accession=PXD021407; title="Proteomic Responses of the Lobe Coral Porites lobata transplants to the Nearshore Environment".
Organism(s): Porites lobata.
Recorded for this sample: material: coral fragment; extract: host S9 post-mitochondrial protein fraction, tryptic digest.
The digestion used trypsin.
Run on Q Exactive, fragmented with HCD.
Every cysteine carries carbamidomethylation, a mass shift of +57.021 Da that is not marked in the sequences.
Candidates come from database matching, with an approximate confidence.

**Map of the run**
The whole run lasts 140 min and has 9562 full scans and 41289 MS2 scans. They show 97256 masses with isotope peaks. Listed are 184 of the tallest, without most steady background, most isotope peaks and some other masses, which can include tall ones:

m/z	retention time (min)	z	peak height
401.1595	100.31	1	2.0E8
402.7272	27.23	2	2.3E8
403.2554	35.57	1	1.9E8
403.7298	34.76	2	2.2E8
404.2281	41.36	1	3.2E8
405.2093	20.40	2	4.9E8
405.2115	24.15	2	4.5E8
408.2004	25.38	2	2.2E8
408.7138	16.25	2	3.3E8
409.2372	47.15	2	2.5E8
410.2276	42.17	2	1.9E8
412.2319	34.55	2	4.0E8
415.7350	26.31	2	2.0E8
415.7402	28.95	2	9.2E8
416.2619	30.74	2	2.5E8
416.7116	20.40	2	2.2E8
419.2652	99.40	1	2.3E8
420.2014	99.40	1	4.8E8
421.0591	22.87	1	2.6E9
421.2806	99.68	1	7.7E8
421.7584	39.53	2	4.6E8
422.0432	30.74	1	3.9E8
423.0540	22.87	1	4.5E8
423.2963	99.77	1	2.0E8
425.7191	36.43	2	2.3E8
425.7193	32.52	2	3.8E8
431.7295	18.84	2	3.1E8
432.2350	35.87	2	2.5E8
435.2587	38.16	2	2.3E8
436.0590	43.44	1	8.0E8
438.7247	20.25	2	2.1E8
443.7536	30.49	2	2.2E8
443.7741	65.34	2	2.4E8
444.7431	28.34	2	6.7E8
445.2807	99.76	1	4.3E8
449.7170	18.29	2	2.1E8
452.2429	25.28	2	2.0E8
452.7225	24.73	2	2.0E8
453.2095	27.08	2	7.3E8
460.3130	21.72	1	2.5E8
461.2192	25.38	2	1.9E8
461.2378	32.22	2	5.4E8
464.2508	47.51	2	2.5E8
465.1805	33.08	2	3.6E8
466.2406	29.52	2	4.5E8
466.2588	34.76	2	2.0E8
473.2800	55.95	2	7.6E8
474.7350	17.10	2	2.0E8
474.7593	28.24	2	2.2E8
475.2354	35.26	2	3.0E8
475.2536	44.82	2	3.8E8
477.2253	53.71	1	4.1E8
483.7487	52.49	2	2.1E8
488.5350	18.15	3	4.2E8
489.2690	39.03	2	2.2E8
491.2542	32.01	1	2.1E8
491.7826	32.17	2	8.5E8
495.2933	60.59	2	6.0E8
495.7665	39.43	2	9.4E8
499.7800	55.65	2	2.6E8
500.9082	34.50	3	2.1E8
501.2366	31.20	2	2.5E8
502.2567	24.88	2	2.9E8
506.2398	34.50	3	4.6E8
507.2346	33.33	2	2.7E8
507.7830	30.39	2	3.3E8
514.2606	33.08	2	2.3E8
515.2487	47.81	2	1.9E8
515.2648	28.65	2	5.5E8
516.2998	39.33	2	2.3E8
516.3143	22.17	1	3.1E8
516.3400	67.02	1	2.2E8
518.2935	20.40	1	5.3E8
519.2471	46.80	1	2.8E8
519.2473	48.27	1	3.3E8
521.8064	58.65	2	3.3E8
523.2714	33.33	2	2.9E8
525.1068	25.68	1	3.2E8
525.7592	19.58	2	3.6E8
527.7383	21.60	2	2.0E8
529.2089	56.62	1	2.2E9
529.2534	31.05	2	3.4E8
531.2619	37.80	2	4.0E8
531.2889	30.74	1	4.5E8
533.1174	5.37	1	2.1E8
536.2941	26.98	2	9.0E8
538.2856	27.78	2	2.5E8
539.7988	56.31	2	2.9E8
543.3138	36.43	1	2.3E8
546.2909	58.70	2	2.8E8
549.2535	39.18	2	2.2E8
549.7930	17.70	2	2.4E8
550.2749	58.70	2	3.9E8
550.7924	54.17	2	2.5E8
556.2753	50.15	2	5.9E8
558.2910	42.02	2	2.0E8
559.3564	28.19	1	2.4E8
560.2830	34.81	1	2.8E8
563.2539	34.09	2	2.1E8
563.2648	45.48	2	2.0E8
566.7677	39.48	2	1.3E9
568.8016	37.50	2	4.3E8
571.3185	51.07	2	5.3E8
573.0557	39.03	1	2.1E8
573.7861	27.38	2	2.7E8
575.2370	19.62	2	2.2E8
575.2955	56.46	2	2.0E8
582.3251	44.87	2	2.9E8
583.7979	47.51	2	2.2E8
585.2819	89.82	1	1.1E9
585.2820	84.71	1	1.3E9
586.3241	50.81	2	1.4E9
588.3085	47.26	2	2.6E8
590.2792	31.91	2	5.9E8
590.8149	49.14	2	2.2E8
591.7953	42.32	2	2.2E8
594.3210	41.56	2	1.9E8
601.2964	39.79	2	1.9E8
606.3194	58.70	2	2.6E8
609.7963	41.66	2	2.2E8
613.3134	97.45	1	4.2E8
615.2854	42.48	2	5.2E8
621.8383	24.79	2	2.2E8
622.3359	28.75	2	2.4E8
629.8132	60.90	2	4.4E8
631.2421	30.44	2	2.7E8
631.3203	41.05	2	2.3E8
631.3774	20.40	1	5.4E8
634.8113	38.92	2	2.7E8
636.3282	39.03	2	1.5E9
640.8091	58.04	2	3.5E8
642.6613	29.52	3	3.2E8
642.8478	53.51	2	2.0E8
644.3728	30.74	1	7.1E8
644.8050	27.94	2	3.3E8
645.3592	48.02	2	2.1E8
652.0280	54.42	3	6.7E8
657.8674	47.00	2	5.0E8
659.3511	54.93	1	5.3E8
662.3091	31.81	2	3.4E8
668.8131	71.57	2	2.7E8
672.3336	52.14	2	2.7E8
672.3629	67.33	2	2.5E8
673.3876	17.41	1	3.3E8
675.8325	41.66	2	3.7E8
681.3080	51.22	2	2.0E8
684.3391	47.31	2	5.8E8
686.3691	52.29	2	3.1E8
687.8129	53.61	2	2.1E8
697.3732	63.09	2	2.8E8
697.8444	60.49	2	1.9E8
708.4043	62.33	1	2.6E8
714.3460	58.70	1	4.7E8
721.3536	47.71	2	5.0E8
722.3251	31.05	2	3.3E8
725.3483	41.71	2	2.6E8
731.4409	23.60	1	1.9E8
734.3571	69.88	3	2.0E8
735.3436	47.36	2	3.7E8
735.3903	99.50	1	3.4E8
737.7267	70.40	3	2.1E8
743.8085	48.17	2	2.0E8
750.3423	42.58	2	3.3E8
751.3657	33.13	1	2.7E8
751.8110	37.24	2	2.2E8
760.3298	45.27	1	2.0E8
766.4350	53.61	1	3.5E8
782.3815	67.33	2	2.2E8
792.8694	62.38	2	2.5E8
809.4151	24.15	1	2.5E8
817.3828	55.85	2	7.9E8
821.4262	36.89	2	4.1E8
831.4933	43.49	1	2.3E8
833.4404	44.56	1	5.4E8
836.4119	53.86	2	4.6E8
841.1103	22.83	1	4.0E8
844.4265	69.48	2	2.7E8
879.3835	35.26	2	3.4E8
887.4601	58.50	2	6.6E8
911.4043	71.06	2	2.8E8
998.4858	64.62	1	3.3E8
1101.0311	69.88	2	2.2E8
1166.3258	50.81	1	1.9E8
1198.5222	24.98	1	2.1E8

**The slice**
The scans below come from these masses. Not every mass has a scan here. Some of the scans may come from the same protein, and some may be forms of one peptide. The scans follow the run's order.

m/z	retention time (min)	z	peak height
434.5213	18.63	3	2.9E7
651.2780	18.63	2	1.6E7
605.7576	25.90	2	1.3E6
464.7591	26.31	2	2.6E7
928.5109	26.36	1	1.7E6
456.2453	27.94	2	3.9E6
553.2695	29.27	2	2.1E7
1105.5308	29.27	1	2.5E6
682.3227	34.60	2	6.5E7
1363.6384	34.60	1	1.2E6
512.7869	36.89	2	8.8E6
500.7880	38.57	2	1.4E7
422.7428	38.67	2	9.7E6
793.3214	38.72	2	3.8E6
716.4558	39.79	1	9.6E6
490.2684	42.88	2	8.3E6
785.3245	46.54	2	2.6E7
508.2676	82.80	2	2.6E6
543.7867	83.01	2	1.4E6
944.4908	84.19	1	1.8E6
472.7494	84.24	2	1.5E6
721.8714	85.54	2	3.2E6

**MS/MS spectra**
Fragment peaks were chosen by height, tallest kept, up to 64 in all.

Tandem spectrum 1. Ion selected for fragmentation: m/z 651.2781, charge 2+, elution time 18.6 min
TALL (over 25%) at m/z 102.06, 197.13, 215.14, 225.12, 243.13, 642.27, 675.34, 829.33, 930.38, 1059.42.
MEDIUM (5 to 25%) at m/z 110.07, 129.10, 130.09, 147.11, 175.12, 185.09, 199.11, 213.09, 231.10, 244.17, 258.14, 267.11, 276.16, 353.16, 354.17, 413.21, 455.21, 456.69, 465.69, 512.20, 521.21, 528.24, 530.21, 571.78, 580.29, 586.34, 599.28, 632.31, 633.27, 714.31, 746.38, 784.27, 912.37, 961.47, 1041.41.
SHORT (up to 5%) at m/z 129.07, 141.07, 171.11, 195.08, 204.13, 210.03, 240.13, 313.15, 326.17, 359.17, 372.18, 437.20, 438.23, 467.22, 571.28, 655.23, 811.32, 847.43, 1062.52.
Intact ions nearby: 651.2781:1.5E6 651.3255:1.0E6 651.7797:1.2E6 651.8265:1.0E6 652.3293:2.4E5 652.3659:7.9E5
What each peak is:
147.11 y1 +K
276.16 y2 +E
413.21 y3 +H
528.24 y4 +D
599.28 y5 +A
714.31 y6 +D
829.33 y7 +D
930.38 y8 +T
465.69 y8++
1059.42 y9 +E
530.21 y9++
243.13 b2 +EL
372.18 b3 +E
129.10 y1-H2O
130.09 y1-NH3
258.14 y2-H2O
811.32 y7-H2O
912.37 y8-H2O
456.69 y8-H2O++
1041.41 y9-H2O
521.21 y9-H2O++
225.12 b2-H2O
354.17 b3-H2O
455.21 b4-H2O
102.06 a1
215.14 a2
642.27 p-H2O++
213.09 int. ET-H2O
231.10 int. ET
267.11 int. HE
110.07 imm(H)
Best match: ELETDDADHEK - 0.99

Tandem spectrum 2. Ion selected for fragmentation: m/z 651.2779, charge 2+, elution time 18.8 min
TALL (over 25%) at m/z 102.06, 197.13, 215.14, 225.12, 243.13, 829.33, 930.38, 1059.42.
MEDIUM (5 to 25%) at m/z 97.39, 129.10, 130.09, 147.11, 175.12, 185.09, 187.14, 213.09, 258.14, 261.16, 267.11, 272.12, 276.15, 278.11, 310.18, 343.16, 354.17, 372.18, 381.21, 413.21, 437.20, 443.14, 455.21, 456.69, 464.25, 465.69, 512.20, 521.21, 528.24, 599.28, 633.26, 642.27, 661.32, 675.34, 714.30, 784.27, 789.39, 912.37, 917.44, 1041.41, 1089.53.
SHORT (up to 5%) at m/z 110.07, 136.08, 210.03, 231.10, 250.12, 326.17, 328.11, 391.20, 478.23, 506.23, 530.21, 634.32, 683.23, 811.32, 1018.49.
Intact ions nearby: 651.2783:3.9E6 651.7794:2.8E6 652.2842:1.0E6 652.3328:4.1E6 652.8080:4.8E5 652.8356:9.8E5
The same precursor as scan 1 and at about the same time. The peaks in common include that scan's y4, y5, y6, y7, y8, y8++, y9 and y9++.
What each peak is:
147.11 y1 +K
276.15 y2 +E
413.21 y3 +H
528.24 y4 +D
599.28 y5 +A
714.30 y6 +D
829.33 y7 +D
930.38 y8 +T
465.69 y8++
1059.42 y9 +E
530.21 y9++
243.13 b2 +EL
372.18 b3 +E
129.10 y1-H2O
130.09 y1-NH3
258.14 y2-H2O
811.32 y7-H2O
912.37 y8-H2O
456.69 y8-H2O++
1041.41 y9-H2O
521.21 y9-H2O++
225.12 b2-H2O
354.17 b3-H2O
455.21 b4-H2O
102.06 a1
215.14 a2
642.27 p-H2O++
213.09 int. ET-H2O
231.10 int. ET
267.11 int. HE
110.07 imm(H)
Best match: ELETDDADHEK - 0.99

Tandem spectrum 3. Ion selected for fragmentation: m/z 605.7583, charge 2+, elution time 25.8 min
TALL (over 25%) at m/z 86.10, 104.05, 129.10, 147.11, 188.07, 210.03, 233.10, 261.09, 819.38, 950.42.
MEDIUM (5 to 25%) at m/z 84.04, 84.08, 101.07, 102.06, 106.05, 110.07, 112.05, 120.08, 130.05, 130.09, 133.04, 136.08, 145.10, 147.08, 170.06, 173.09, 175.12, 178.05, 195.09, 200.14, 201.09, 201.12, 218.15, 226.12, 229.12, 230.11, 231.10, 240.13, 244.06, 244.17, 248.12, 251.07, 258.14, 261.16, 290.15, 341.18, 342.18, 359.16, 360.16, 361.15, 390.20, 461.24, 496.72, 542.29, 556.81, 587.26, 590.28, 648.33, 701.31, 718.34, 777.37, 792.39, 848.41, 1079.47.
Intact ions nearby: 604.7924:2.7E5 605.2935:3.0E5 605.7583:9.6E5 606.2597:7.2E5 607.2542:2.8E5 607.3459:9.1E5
What each peak is:
147.11 y1 +K
261.16 y2 +N
390.20 y3 +E
461.24 y4 +A
590.28 y5 +E
718.34 y6 +Q
819.38 y7 +T
950.42 y8 +M
1079.47 y9 +E
261.09 b2 +ME
129.10 y1-H2O
130.09 y1-NH3
701.31 y6-NH3
233.10 a2
173.09 int. EA-CO
201.09 int. EA
230.11 int. TQ
361.15 int. MTQ
84.04 imm(E-H2O)
84.08 imm(K-NH3)
101.07 imm(Q)
102.06 imm(E)
104.05 imm(M)
Best match: MEMTQEAENK - 0.99

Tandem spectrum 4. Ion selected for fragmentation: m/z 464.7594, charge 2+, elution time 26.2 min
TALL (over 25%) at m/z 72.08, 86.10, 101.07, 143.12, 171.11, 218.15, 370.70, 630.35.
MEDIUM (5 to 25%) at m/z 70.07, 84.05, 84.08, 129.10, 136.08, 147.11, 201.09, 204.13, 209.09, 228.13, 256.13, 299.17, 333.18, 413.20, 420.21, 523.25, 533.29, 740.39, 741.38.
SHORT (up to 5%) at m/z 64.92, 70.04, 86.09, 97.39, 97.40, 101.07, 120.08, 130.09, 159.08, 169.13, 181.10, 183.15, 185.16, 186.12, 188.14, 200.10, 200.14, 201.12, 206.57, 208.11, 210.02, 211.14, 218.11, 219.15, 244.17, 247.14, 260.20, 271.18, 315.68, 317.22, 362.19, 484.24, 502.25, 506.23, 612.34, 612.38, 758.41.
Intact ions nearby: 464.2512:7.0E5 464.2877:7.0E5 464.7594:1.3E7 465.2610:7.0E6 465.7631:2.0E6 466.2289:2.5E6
What each peak is:
147.11 y1 +K
218.15 y2 +A
333.18 y3 +D
420.21 y4 +S
533.29 y5 +L
630.35 y6 +P
315.68 y6++
758.41 y7 +Q
171.11 b2 +AV
299.17 b3 +Q
129.10 y1-H2O
130.09 y1-NH3
200.14 y2-H2O
201.12 y2-NH3
612.34 y6-H2O
740.39 y7-H2O
741.38 y7-NH3
370.70 y7-H2O++
143.12 a2
271.18 a3
183.15 int. PL-CO
211.14 int. PL
228.13 int. VQ
413.20 int. PLSD
484.24 int. PLSDA
70.07 imm(P)
72.08 imm(V)
84.05 imm(Q-NH3)
84.08 imm(K-NH3)
86.10 imm(L/I)
101.07 imm(Q)
Best match: AVQPLSDAK - 0.98

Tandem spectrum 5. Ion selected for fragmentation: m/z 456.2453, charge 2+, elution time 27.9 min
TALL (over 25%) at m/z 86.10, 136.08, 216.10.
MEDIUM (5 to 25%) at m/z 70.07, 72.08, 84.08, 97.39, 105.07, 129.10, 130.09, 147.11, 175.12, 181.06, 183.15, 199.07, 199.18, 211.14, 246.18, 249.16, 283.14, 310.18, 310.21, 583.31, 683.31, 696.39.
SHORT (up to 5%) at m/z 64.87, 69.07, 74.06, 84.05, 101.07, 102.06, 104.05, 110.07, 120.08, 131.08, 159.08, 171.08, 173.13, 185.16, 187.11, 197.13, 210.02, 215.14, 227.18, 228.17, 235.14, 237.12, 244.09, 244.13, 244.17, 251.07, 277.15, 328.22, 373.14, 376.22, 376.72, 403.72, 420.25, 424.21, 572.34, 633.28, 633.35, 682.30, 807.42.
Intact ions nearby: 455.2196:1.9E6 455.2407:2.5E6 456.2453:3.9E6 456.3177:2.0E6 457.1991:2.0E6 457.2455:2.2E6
What each peak is:
147.11 y1 +K
246.18 y2 +V
420.25 y4 +SS
583.31 y5 +Y
696.39 y6 +I
216.10 b2 +SQ
129.10 y1-H2O
130.09 y1-NH3
228.17 y2-H2O
807.42 y7-NH3
403.72 y7-H2O++
199.07 b2-NH3
187.11 int. SV
249.16 int. IY-CO
277.15 int. IY
72.08 imm(V)
84.05 imm(Q-NH3)
84.08 imm(K-NH3)
86.10 imm(L/I)
101.07 imm(Q)
136.08 imm(Y)
Best match: SQIYSSVK - 0.99

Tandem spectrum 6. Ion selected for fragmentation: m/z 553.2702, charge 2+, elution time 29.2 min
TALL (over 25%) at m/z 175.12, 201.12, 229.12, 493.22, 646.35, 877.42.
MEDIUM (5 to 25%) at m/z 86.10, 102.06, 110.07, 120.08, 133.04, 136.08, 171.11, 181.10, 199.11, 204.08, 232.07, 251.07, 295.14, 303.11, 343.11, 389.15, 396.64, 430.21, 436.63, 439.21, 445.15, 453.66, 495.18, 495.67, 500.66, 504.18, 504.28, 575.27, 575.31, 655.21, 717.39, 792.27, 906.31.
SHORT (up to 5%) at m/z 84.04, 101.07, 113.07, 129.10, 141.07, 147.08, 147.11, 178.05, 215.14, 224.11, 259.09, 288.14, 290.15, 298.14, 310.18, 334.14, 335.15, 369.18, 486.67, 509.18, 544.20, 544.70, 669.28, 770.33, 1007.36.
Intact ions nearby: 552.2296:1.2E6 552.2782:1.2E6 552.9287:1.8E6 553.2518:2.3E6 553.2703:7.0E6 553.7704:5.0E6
What each peak is:
175.12 y1 +R
290.15 y2 +D
504.28 y4 +TI
575.31 y5 +A
646.35 y6 +A
717.39 y7 +A
877.42 y8 +C
439.21 y8++
229.12 b2 +VE
389.15 b3 +C
430.21 y8-H2O++
201.12 a2
303.11 int. CAA
84.04 imm(E-H2O)
86.10 imm(L/I)
102.06 imm(E)
133.04 imm(C(cam))
Best match: VECAAATIDR - 0.99

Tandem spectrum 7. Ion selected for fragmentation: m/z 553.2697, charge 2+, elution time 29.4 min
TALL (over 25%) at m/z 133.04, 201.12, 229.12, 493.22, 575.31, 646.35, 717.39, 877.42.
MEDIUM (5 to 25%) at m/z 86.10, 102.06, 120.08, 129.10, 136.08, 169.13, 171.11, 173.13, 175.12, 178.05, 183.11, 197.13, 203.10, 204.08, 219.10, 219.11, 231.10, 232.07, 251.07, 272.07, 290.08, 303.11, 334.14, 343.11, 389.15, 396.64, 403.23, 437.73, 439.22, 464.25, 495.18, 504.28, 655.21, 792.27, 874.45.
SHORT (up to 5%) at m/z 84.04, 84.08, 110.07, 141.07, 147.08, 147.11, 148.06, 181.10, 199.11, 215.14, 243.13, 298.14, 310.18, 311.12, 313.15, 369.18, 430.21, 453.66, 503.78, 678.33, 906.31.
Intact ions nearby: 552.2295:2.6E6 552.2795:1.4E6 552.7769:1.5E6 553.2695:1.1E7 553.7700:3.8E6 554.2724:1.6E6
Same precursor as scan 6 and at about the same time. Recurring here: that scan's b3, y1, y4, y5, y6, y7, y8 and y8++.
What each peak is:
175.12 y1 +R
403.23 y3 +ID
504.28 y4 +T
575.31 y5 +A
646.35 y6 +A
717.39 y7 +A
877.42 y8 +C
439.22 y8++
229.12 b2 +VE
389.15 b3 +C
430.21 y8-H2O++
201.12 a2
197.13 int. TI-H2O
204.08 int. CA-CO
215.14 int. TI
232.07 int. CA
272.07 int. EC-H2O
290.08 int. EC
303.11 int. CAA
84.04 imm(E-H2O)
86.10 imm(L/I)
102.06 imm(E)
133.04 imm(C(cam))
Best match: VECAAATIDR - 0.99

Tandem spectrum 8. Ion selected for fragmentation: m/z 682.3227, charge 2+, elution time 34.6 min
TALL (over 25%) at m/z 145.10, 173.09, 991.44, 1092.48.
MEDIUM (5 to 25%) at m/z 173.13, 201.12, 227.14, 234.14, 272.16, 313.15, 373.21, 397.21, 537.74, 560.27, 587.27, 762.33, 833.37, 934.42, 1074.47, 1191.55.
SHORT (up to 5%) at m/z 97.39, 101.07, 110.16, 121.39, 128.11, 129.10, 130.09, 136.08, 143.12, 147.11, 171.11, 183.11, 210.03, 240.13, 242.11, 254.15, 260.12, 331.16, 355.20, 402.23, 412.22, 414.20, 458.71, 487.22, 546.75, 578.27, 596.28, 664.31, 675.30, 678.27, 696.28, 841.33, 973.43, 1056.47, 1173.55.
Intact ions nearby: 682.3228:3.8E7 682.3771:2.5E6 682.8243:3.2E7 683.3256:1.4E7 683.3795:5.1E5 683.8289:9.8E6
What each peak is:
147.11 y1 +K
234.14 y2 +S
397.21 y3 +Y
560.27 y4 +Y
675.30 y5 +D
762.33 y6 +S
833.37 y7 +A
934.42 y8 +T
991.44 y9 +G
1092.48 y10 +T
546.75 y10++
1191.55 y11 +V
596.28 y11++
173.09 b2 +TA
272.16 b3 +V
373.21 b4 +T
129.10 y1-H2O
130.09 y1-NH3
458.71 y8-H2O++
973.43 y9-H2O
487.22 y9-H2O++
1074.47 y10-H2O
537.74 y10-H2O++
1173.55 y11-H2O
587.27 y11-H2O++
254.15 b3-H2O
355.20 b4-H2O
412.22 b5-H2O
145.10 a2
143.12 int. AV-CO
171.11 int. AV
173.13 int. VT-CO
183.11 int. VT-H2O
201.12 int. VT
242.11 int. TGT-H2O
260.12 int. TGT
331.16 int. TGTA
136.08 imm(Y)
Best match: TAVTGTASDYYSK - 0.99

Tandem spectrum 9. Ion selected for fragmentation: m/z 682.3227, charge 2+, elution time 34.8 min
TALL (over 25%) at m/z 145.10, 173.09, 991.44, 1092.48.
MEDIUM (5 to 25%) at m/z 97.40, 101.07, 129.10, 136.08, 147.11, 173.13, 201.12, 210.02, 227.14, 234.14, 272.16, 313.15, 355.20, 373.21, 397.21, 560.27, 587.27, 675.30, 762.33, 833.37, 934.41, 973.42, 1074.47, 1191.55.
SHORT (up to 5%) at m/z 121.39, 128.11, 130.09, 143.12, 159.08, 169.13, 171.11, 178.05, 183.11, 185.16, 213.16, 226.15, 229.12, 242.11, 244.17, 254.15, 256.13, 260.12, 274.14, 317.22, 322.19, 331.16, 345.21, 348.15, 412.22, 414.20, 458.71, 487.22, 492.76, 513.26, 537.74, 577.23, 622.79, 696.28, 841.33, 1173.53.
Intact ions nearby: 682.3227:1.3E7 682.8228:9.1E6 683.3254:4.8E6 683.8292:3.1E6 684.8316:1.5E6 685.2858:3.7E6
The same precursor as scan 8 and at about the same time. Recurring here: that scan's y4, y5, y6, y7, y8, y9, y10 and y11.
What each peak is:
147.11 y1 +K
234.14 y2 +S
397.21 y3 +Y
560.27 y4 +Y
675.30 y5 +D
762.33 y6 +S
833.37 y7 +A
934.41 y8 +T
991.44 y9 +G
1092.48 y10 +T
1191.55 y11 +V
173.09 b2 +TA
272.16 b3 +V
373.21 b4 +T
129.10 y1-H2O
130.09 y1-NH3
458.71 y8-H2O++
973.42 y9-H2O
487.22 y9-H2O++
1074.47 y10-H2O
537.74 y10-H2O++
1173.53 y11-H2O
587.27 y11-H2O++
622.79 y12-H2O++
254.15 b3-H2O
355.20 b4-H2O
412.22 b5-H2O
513.26 b6-H2O
145.10 a2
244.17 a3
345.21 a4
143.12 int. AV-CO
159.08 int. TG
171.11 int. AV
173.13 int. VT-CO
183.11 int. VT-H2O
201.12 int. VT
242.11 int. TGT-H2O
260.12 int. TGT
331.16 int. TGTA
136.08 imm(Y)
Best match: TAVTGTASDYYSK - 0.99

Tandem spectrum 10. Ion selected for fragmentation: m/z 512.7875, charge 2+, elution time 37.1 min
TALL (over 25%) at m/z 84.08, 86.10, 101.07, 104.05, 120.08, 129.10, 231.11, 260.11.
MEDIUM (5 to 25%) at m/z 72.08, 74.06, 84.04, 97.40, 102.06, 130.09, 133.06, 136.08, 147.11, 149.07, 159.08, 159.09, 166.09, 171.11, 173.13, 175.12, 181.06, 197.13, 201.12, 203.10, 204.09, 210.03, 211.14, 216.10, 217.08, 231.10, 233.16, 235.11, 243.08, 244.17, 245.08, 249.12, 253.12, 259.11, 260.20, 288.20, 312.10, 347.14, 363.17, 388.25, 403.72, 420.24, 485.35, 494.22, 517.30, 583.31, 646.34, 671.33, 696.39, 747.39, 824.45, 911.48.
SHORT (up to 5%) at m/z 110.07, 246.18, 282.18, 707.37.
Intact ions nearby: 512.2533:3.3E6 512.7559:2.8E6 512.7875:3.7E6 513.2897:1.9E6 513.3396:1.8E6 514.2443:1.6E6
Compared with scan 5, this peptide measures about 113.08 Da heavier. Recurring here: scan 5's y1, y2, y4, y5 and y6.
What each peak is:
147.11 y1 +K
246.18 y2 +V
420.24 y4 +SS
583.31 y5 +Y
696.39 y6 +I
824.45 y7 +Q
911.48 y8 +S
201.12 b2 +LS
129.10 y1-H2O
130.09 y1-NH3
403.72 y7-H2O++
173.13 a2
72.08 imm(V)
84.04 imm(Q-NH3)
84.08 imm(K-NH3)
86.10 imm(L/I)
101.07 imm(Q)
136.08 imm(Y)
Best match: LSQIYSSVK - 0.98

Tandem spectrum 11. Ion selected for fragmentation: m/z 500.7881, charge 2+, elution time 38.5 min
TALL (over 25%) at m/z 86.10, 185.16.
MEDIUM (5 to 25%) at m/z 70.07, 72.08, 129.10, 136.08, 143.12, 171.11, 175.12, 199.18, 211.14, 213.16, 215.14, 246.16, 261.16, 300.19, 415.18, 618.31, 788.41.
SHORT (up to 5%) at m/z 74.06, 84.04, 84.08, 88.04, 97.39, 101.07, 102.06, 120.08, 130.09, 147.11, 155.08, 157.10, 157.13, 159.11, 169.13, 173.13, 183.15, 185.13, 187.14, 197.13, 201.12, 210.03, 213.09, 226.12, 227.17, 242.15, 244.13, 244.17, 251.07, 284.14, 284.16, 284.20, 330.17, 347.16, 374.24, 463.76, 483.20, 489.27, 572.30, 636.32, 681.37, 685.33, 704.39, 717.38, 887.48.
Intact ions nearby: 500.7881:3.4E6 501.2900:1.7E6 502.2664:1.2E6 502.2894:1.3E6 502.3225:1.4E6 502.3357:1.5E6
What each peak is:
147.11 y1 +K
261.16 y2 +N
374.24 y3 +I
489.27 y4 +D
618.31 y5 +E
717.38 y6 +V
788.41 y7 +A
887.48 y8 +V
213.16 b2 +IV
284.20 b3 +A
129.10 y1-H2O
130.09 y1-NH3
244.13 y2-NH3
185.16 a2
143.12 int. VA-CO
171.11 int. VA
415.18 int. AVED
72.08 imm(V)
84.04 imm(E-H2O)
84.08 imm(K-NH3)
86.10 imm(L/I)
88.04 imm(D)
102.06 imm(E)
Best match: IVAVEDINK - 0.99

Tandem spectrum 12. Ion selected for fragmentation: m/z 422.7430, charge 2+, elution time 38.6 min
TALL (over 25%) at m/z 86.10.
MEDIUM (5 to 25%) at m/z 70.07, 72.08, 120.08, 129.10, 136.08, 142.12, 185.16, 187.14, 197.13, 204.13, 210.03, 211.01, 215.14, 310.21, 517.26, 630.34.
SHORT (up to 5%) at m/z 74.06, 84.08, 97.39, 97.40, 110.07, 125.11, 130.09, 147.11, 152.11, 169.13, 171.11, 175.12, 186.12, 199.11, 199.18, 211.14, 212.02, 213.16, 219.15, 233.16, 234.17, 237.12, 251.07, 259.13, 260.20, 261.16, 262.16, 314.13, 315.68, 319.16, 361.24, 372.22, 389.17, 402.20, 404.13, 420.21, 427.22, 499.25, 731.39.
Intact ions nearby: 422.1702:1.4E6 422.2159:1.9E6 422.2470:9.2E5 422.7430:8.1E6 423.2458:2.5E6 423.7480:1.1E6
What each peak is:
147.11 y1 +K
204.13 y2 +G
319.16 y3 +D
420.21 y4 +T
517.26 y5 +P
259.13 y5++
630.34 y6 +L
315.68 y6++
731.39 y7 +T
215.14 b2 +LT
129.10 y1-H2O
130.09 y1-NH3
186.12 y2-H2O
402.20 y4-H2O
499.25 y5-H2O
197.13 b2-H2O
310.21 b3-H2O
187.14 a2
171.11 int. PT-CO
199.11 int. PT
211.14 int. LP
314.13 int. PTD
427.22 int. LPTD
70.07 imm(P)
74.06 imm(T)
84.08 imm(K-NH3)
86.10 imm(L/I)
Best match: LTLPTDGK - 0.99

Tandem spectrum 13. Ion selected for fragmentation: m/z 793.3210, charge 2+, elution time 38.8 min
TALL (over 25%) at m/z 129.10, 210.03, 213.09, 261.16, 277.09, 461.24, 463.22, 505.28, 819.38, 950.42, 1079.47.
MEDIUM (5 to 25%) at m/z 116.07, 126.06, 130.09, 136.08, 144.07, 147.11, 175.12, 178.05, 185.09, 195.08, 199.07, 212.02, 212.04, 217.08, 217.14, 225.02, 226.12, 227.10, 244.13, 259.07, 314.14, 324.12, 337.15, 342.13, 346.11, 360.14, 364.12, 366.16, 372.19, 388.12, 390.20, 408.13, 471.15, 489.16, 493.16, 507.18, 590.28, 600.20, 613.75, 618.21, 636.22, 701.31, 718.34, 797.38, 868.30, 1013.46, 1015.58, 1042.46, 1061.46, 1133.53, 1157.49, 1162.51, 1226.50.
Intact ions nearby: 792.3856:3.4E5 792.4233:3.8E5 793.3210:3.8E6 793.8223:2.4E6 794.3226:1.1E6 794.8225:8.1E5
Against scan 3, the neutral mass is about 375.13 Da heavier. Recurring here: that scan's y2, y3, y4, y5, y6, y7, y8 and y9. Moved by the same mass: scan 3's b2 to 636.22 (b5 here).
What each peak is:
147.11 y1 +K
261.16 y2 +N
390.20 y3 +E
461.24 y4 +A
590.28 y5 +E
718.34 y6 +Q
819.38 y7 +T
950.42 y8 +M
1079.47 y9 +E
1226.50 y10 +M(ox)
613.75 y10++
144.07 b1 +(ac)-T
360.14 b3 +SE
507.18 b4 +M(ox)
636.22 b5 +E
868.30 b7 +MT
129.10 y1-H2O
130.09 y1-NH3
244.13 y2-NH3
372.19 y3-H2O
701.31 y6-NH3
1061.46 y9-H2O
1162.51 y10-CH4SO
213.09 b2-H2O
342.13 b3-H2O
489.16 b4-H2O
618.21 b5-H2O
116.07 a1
199.07 int. SE-H2O
217.08 int. SE
259.07 int. EM(ox)-H2O
277.09 int. EM(ox)
346.11 int. SEM(ox)-H2O
364.12 int. SEM(ox)
408.13 int. M(ox)EM
493.16 int. SEM(ox)E
Best match: (ac)-TSEM(ox)EMTQEAENK - 0.99

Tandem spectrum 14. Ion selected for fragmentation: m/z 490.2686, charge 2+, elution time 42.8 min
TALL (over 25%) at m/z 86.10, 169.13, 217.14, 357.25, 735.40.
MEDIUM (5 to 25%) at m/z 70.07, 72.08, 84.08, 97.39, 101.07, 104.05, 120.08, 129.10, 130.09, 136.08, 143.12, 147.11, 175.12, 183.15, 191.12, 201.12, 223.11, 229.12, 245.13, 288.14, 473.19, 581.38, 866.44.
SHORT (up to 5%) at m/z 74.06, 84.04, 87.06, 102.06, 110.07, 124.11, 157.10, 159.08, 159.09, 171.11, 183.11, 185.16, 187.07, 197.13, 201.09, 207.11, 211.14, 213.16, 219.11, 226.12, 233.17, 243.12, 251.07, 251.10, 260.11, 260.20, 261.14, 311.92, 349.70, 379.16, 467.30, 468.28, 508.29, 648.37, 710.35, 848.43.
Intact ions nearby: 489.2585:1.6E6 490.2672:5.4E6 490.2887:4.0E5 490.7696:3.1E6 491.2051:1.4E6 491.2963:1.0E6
What each peak is:
147.11 y1 +K
260.20 y2 +I
357.25 y3 +P
648.37 y5 +YQ
735.40 y6 +S
866.44 y7 +M
245.13 b2 +LM
129.10 y1-H2O
130.09 y1-NH3
467.30 y4-H2O
468.28 y4-NH3
848.43 y7-H2O
217.14 a2
183.15 int. PI-CO
211.14 int. PI
223.11 int. SY-CO
226.12 int. QP
251.10 int. SY
379.16 int. SYQ
70.07 imm(P)
84.04 imm(Q-NH3)
84.08 imm(K-NH3)
86.10 imm(L/I)
101.07 imm(Q)
104.05 imm(M)
136.08 imm(Y)
Best match: LMSYQPIK - 0.99

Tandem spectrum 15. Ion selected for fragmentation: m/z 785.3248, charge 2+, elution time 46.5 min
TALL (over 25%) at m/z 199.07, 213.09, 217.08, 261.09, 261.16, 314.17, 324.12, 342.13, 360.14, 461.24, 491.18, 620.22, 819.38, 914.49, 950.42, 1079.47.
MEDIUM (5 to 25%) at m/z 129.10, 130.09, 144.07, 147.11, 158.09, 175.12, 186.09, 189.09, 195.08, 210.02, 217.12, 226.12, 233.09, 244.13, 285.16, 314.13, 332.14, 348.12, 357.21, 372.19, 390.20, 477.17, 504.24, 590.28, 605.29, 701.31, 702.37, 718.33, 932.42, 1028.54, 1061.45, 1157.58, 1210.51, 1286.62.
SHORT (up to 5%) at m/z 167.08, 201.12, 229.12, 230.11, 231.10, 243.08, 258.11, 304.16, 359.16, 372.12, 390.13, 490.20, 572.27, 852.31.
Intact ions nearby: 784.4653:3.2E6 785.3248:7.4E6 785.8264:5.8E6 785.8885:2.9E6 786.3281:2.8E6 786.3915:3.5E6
Compared with scan 13, the neutral mass is about 15.99 Da lighter. Recurring here: that scan's y2, y3, y4, y5, y6, y7, y8 and y9. Shifted by that mass: scan 13's b4 to 491.18, b5 to 620.22, b7 to 852.31, y10 to 1210.51.
What each peak is:
147.11 y1 +K
261.16 y2 +N
390.20 y3 +E
461.24 y4 +A
590.28 y5 +E
718.33 y6 +Q
819.38 y7 +T
950.42 y8 +M
1079.47 y9 +E
1210.51 y10 +M
144.07 b1 +(ac)-T
231.10 b2 +S
360.14 b3 +E
491.18 b4 +M
620.22 b5 +E
852.31 b7 +MT
129.10 y1-H2O
130.09 y1-NH3
244.13 y2-NH3
372.19 y3-H2O
572.27 y5-H2O
701.31 y6-NH3
932.42 y8-H2O
1061.45 y9-H2O
213.09 b2-H2O
342.13 b3-H2O
332.14 a3
189.09 int. SE-CO
199.07 int. SE-H2O
217.08 int. SE
230.11 int. TQ
233.09 int. MT
243.08 int. EM-H2O
258.11 int. QE
261.09 int. EM
348.12 int. SEM
359.16 int. TQE
372.12 int. EME-H2O
390.13 int. EME
477.17 int. SEME
490.20 int. EMTQ
Best match: (ac)-TSEMEMTQEAENK - 0.99
Looks chimeric with: NAVEENPVLTAEER/2 at m/z 785.89, with y1 175.12, b2 186.09, b3 285.16, y2 304.16, y4 504.24, y5 605.29, y8 914.49, y9 1028.54, y10 1157.58, y11 1286.62

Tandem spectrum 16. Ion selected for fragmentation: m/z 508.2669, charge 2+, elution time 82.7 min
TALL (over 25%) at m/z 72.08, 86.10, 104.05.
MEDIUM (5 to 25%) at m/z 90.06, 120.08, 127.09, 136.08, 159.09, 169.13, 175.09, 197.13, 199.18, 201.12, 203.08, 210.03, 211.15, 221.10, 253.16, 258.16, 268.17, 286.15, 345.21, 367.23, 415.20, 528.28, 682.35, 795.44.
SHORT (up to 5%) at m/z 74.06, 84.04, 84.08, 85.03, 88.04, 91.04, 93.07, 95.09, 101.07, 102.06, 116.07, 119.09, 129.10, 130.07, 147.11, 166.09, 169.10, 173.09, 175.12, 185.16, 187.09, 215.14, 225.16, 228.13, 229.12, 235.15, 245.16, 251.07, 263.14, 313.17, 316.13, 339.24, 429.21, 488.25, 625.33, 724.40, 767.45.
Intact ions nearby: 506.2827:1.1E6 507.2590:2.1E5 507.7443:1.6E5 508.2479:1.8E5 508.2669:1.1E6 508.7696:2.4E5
What each peak is:
90.06 y1 +A
221.10 y2 +M
488.25 y5 +PVA
286.15 b2 +VW
415.20 b3 +E
528.28 b4 +L
625.33 b5 +P
724.40 b6 +V
795.44 b7 +A
203.08 y2-H2O
258.16 a2
767.45 a7
169.13 int. PV-CO
197.13 int. PV
268.17 int. PVA
316.13 int. WE
429.21 int. WEL
72.08 imm(V)
84.04 imm(E-H2O)
86.10 imm(L/I)
102.06 imm(E)
104.05 imm(M)
159.09 imm(W)
Best match: VWELPVAMA - 0.99

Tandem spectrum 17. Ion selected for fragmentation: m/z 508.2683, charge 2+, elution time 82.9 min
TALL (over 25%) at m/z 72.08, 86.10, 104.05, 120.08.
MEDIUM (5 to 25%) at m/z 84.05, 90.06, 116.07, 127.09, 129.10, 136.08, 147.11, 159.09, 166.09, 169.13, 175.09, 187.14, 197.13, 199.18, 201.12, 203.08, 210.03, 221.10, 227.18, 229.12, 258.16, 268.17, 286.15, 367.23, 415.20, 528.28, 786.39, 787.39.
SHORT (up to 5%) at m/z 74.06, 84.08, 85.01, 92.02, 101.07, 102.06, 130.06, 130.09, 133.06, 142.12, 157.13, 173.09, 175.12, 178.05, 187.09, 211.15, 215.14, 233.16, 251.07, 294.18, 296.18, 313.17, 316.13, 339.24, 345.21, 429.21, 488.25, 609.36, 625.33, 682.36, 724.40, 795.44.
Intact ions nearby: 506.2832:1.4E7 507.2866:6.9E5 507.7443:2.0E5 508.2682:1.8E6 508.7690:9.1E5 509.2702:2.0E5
Same precursor as scan 16 and at about the same time. The peaks in common include that scan's b3, b4, b5, b6, b7, y1, y2 and y5.
What each peak is:
90.06 y1 +A
221.10 y2 +M
488.25 y5 +PVA
286.15 b2 +VW
415.20 b3 +E
528.28 b4 +L
625.33 b5 +P
724.40 b6 +V
795.44 b7 +A
203.08 y2-H2O
258.16 a2
169.13 int. PV-CO
197.13 int. PV
268.17 int. PVA
316.13 int. WE
429.21 int. WEL
72.08 imm(V)
84.05 imm(E-H2O)
86.10 imm(L/I)
102.06 imm(E)
104.05 imm(M)
159.09 imm(W)
Best match: VWELPVAMA - 0.99

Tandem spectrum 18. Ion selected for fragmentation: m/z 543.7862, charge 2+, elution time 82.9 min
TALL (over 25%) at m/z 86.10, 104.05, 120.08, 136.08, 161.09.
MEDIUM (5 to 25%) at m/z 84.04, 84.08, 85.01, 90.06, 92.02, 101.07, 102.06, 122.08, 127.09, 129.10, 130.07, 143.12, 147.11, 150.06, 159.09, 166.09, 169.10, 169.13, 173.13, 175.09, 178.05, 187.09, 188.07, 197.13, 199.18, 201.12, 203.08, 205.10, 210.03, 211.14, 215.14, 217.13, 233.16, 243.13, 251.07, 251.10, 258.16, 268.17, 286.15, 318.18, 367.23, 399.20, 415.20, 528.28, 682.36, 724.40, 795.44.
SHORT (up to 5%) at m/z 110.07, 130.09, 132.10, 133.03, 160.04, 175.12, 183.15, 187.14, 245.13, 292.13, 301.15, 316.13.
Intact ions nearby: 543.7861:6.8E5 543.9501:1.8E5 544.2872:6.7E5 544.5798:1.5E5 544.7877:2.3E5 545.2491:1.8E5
Against scan 17, the neutral mass is about 71.04 Da heavier. The peaks in common include scan 17's b2, b3, b4, b6, b7 and y1. Moved by the same mass: scan 17's y2 to 292.13 (y3 here).
What each peak is:
90.06 y1 +A
161.09 y2 +A
292.13 y3 +M
286.15 b2 +VW
415.20 b3 +E
528.28 b4 +L
724.40 b6 +PV
795.44 b7 +A
258.16 a2
169.13 int. PV-CO
175.09 int. AM-CO
183.15 int. LP-CO
197.13 int. PV
203.08 int. AM
211.14 int. LP
215.14 int. EL-CO
243.13 int. EL
268.17 int. PVA
316.13 int. WE
399.20 int. PVAM
84.04 imm(E-H2O)
86.10 imm(L/I)
102.06 imm(E)
104.05 imm(M)
159.09 imm(W)
Best match: VWELPVAMAA - 0.99

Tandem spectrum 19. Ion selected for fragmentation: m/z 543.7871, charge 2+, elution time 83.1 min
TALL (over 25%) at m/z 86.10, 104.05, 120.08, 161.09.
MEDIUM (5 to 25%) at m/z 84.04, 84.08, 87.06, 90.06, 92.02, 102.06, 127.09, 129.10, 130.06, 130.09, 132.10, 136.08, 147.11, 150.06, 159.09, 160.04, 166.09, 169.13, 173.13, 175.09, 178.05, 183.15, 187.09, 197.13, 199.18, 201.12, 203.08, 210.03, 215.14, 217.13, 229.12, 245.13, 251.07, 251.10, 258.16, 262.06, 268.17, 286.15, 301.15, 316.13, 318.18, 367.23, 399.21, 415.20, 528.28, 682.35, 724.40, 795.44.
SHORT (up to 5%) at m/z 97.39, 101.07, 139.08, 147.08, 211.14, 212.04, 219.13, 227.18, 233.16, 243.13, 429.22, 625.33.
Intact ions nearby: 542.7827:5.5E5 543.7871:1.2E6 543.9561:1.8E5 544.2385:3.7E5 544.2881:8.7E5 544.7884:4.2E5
Same precursor as scan 18 and at about the same time. Shared peaks include scan 18's b2, b3, b4, b6, b7, y1 and y2.
What each peak is:
90.06 y1 +A
161.09 y2 +A
286.15 b2 +VW
415.20 b3 +E
528.28 b4 +L
625.33 b5 +P
724.40 b6 +V
795.44 b7 +A
258.16 a2
169.13 int. PV-CO
175.09 int. AM-CO
183.15 int. LP-CO
197.13 int. PV
203.08 int. AM
211.14 int. LP
215.14 int. EL-CO
243.13 int. EL
268.17 int. PVA
316.13 int. WE
399.21 int. PVAM
429.22 int. WEL
84.04 imm(E-H2O)
86.10 imm(L/I)
102.06 imm(E)
104.05 imm(M)
159.09 imm(W)
Best match: VWELPVAMAA - 0.99

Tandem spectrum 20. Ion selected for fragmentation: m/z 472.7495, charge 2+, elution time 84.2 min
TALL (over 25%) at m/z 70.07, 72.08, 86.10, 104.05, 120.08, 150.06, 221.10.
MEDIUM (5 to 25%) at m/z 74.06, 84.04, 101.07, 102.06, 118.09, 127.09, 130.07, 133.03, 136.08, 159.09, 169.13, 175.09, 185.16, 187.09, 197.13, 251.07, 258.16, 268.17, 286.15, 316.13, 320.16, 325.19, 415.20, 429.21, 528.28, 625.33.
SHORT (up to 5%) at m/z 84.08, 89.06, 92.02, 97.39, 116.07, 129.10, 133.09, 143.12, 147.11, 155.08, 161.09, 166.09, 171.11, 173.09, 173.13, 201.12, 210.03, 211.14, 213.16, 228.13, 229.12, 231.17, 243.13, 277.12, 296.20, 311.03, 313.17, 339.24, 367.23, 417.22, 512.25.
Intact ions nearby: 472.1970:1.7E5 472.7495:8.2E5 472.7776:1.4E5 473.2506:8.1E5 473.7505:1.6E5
Relative to scan 16, this peptide measures about 71.03 Da lighter. The peaks in common include scan 16's b2, b3, b4 and b5. Shifted by that mass: that scan's y2 to 150.06 (y1 here), y5 to 417.22 (y4 here).
What each peak is:
150.06 y1 +M
221.10 y2 +A
320.16 y3 +V
417.22 y4 +P
286.15 b2 +VW
415.20 b3 +E
528.28 b4 +L
625.33 b5 +P
258.16 a2
143.12 int. VA-CO
169.13 int. PV-CO
171.11 int. VA
197.13 int. PV
211.14 int. LP
243.13 int. EL
268.17 int. PVA
316.13 int. WE
429.21 int. WEL
70.07 imm(P)
72.08 imm(V)
84.04 imm(E-H2O)
86.10 imm(L/I)
102.06 imm(E)
104.05 imm(M)
159.09 imm(W)
Best match: VWELPVAM - 0.98

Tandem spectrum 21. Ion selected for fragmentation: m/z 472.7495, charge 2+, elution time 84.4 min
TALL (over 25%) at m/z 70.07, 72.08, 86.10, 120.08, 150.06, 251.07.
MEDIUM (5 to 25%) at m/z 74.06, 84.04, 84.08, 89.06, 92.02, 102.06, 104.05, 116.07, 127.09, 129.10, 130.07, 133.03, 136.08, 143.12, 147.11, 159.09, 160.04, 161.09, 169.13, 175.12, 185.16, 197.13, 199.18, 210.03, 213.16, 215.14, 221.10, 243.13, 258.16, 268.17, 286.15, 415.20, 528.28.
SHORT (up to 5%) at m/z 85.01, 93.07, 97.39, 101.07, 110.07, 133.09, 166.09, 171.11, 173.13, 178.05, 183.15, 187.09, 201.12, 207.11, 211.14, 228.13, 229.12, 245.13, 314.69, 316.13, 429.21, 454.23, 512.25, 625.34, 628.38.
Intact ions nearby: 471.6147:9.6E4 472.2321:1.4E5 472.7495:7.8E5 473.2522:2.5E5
The same precursor as scan 20 and at about the same time. Shared peaks include that scan's b2, b3, b4, b5, y1 and y2.
What each peak is:
150.06 y1 +M
221.10 y2 +A
286.15 b2 +VW
415.20 b3 +E
528.28 b4 +L
625.34 b5 +P
258.16 a2
143.12 int. VA-CO
169.13 int. PV-CO
171.11 int. VA
183.15 int. LP-CO
197.13 int. PV
211.14 int. LP
215.14 int. EL-CO
243.13 int. EL
268.17 int. PVA
316.13 int. WE
429.21 int. WEL
70.07 imm(P)
72.08 imm(V)
84.04 imm(E-H2O)
86.10 imm(L/I)
102.06 imm(E)
104.05 imm(M)
159.09 imm(W)
Best match: VWELPVAM - 0.98

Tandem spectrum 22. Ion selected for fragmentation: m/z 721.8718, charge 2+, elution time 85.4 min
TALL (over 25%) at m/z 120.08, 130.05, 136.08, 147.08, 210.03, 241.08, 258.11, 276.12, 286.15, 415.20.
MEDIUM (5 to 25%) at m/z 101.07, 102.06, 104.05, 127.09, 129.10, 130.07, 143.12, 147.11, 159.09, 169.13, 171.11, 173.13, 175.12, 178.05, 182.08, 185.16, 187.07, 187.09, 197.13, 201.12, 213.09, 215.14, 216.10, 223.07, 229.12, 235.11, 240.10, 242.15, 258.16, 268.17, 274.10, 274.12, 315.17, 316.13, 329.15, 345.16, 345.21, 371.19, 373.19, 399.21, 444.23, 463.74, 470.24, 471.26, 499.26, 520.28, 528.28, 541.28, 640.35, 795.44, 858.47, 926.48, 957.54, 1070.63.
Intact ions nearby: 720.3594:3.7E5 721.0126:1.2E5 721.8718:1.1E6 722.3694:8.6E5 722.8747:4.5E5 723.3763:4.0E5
Relative to scan 19, this peptide measures about 356.17 Da heavier. Shared peaks include scan 19's b2, b3, b4 and b7.
What each peak is:
147.08 y1 +Q
276.12 y2 +E
286.15 b2 +VW
415.20 b3 +E
528.28 b4 +L
795.44 b7 +PVA
926.48 b8 +M
130.05 y1-NH3
258.11 y2-H2O
258.16 a2
242.15 int. AAV
268.17 int. PVA
274.12 int. AMA
345.16 int. AMAA
371.19 int. AAVE
373.19 int. VAMA
399.21 int. PVAM
470.24 int. PVAMA
541.28 int. PVAMAA
101.07 imm(Q)
102.06 imm(E)
104.05 imm(M)
159.09 imm(W)
Best match: VWELPVAMAAVEQ - 0.99

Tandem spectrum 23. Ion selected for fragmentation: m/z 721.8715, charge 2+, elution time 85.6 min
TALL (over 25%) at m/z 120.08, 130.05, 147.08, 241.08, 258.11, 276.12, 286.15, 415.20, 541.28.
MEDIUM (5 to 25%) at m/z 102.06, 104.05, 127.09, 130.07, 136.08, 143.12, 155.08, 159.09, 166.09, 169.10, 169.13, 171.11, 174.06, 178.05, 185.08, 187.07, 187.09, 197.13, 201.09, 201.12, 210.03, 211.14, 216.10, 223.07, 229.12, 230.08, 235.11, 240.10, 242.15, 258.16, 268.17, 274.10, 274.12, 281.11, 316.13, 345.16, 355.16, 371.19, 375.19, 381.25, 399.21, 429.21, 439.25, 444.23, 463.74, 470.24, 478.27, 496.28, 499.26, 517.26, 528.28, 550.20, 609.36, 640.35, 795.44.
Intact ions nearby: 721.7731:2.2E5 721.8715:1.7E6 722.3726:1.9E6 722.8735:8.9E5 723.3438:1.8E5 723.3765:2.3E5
The same precursor as scan 22 and at about the same time. Recurring here: scan 22's b2, b3, b4, b7, y1 and y2.
What each peak is:
147.08 y1 +Q
276.12 y2 +E
375.19 y3 +V
517.26 y5 +AA
286.15 b2 +VW
415.20 b3 +E
528.28 b4 +L
795.44 b7 +PVA
130.05 y1-NH3
258.11 y2-H2O
258.16 a2
143.12 int. VA-CO
169.13 int. PV-CO
171.11 int. VA
197.13 int. PV
201.12 int. VE-CO
211.14 int. LP
229.12 int. VE
242.15 int. AAV
268.17 int. PVA
274.12 int. AMA
316.13 int. WE
345.16 int. AMAA
371.19 int. AAVE
381.25 int. LPVA
399.21 int. PVAM
429.21 int. WEL
439.25 int. ELPV
470.24 int. PVAMA
541.28 int. PVAMAA
102.06 imm(E)
104.05 imm(M)
159.09 imm(W)
Best match: VWELPVAMAAVEQ - 0.99

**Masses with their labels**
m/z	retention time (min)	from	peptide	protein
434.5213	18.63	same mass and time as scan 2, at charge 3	ELETDDADHEK	Perilipin (A0ABN8N6X8)
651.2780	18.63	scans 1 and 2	ELETDDADHEK	Perilipin (A0ABN8N6X8)
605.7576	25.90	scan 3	MEMTQEAENK	Perilipin (A0ABN8N6X8)
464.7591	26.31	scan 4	AVQPLSDAK	Perilipin (A0ABN8N6X8)
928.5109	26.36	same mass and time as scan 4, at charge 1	AVQPLSDAK	Perilipin (A0ABN8N6X8)
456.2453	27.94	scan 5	SQIYSSVK	Perilipin (A0ABN8N6X8)
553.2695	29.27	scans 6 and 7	VECAAATIDR	Perilipin (A0ABN8N6X8)
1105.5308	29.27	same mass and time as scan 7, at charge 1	VECAAATIDR	Perilipin (A0ABN8N6X8)
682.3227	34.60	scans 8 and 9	TAVTGTASDYYSK	Perilipin (A0ABN8N6X8)
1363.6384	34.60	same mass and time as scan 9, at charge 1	TAVTGTASDYYSK	Perilipin (A0ABN8N6X8)
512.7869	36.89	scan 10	LSQIYSSVK	Perilipin (A0ABN8N6X8)
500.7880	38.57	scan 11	IVAVEDINK	Perilipin (A0ABN8N6X8)
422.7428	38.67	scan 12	LTLPTDGK	Perilipin (A0ABN8N6X8)
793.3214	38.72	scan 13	(ac)-TSEM(ox)EMTQEAENK	Perilipin (A0ABN8N6X8)
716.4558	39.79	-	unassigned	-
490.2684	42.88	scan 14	LMSYQPIK	Perilipin (A0ABN8N6X8)
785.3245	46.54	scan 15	(ac)-TSEMEMTQEAENK	Perilipin (A0ABN8N6X8)
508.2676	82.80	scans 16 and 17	VWELPVAMA	Perilipin (A0ABN8N6X8)
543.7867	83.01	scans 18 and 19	VWELPVAMAA	Perilipin (A0ABN8N6X8)
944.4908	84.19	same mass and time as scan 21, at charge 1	VWELPVAM	Perilipin (A0ABN8N6X8)
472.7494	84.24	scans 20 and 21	VWELPVAM	Perilipin (A0ABN8N6X8)
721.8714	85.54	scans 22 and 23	VWELPVAMAAVEQ	Perilipin (A0ABN8N6X8)

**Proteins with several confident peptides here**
- Scans 1, 2, 3, 4, 5, 6, 7, 8, 9, 10, 11, 12, 13, 14, 15, 16, 17, 18, 19, 20, 21, 22 and 23: 15 peptides of Perilipin (PLOB_00000791, A0ABN8N6X8). These scans cover residues 2-14, 20-41, 85-94, 119-131, 158-165, 172-182, 203-210, 286-294 and 325-333 of its 356 residues.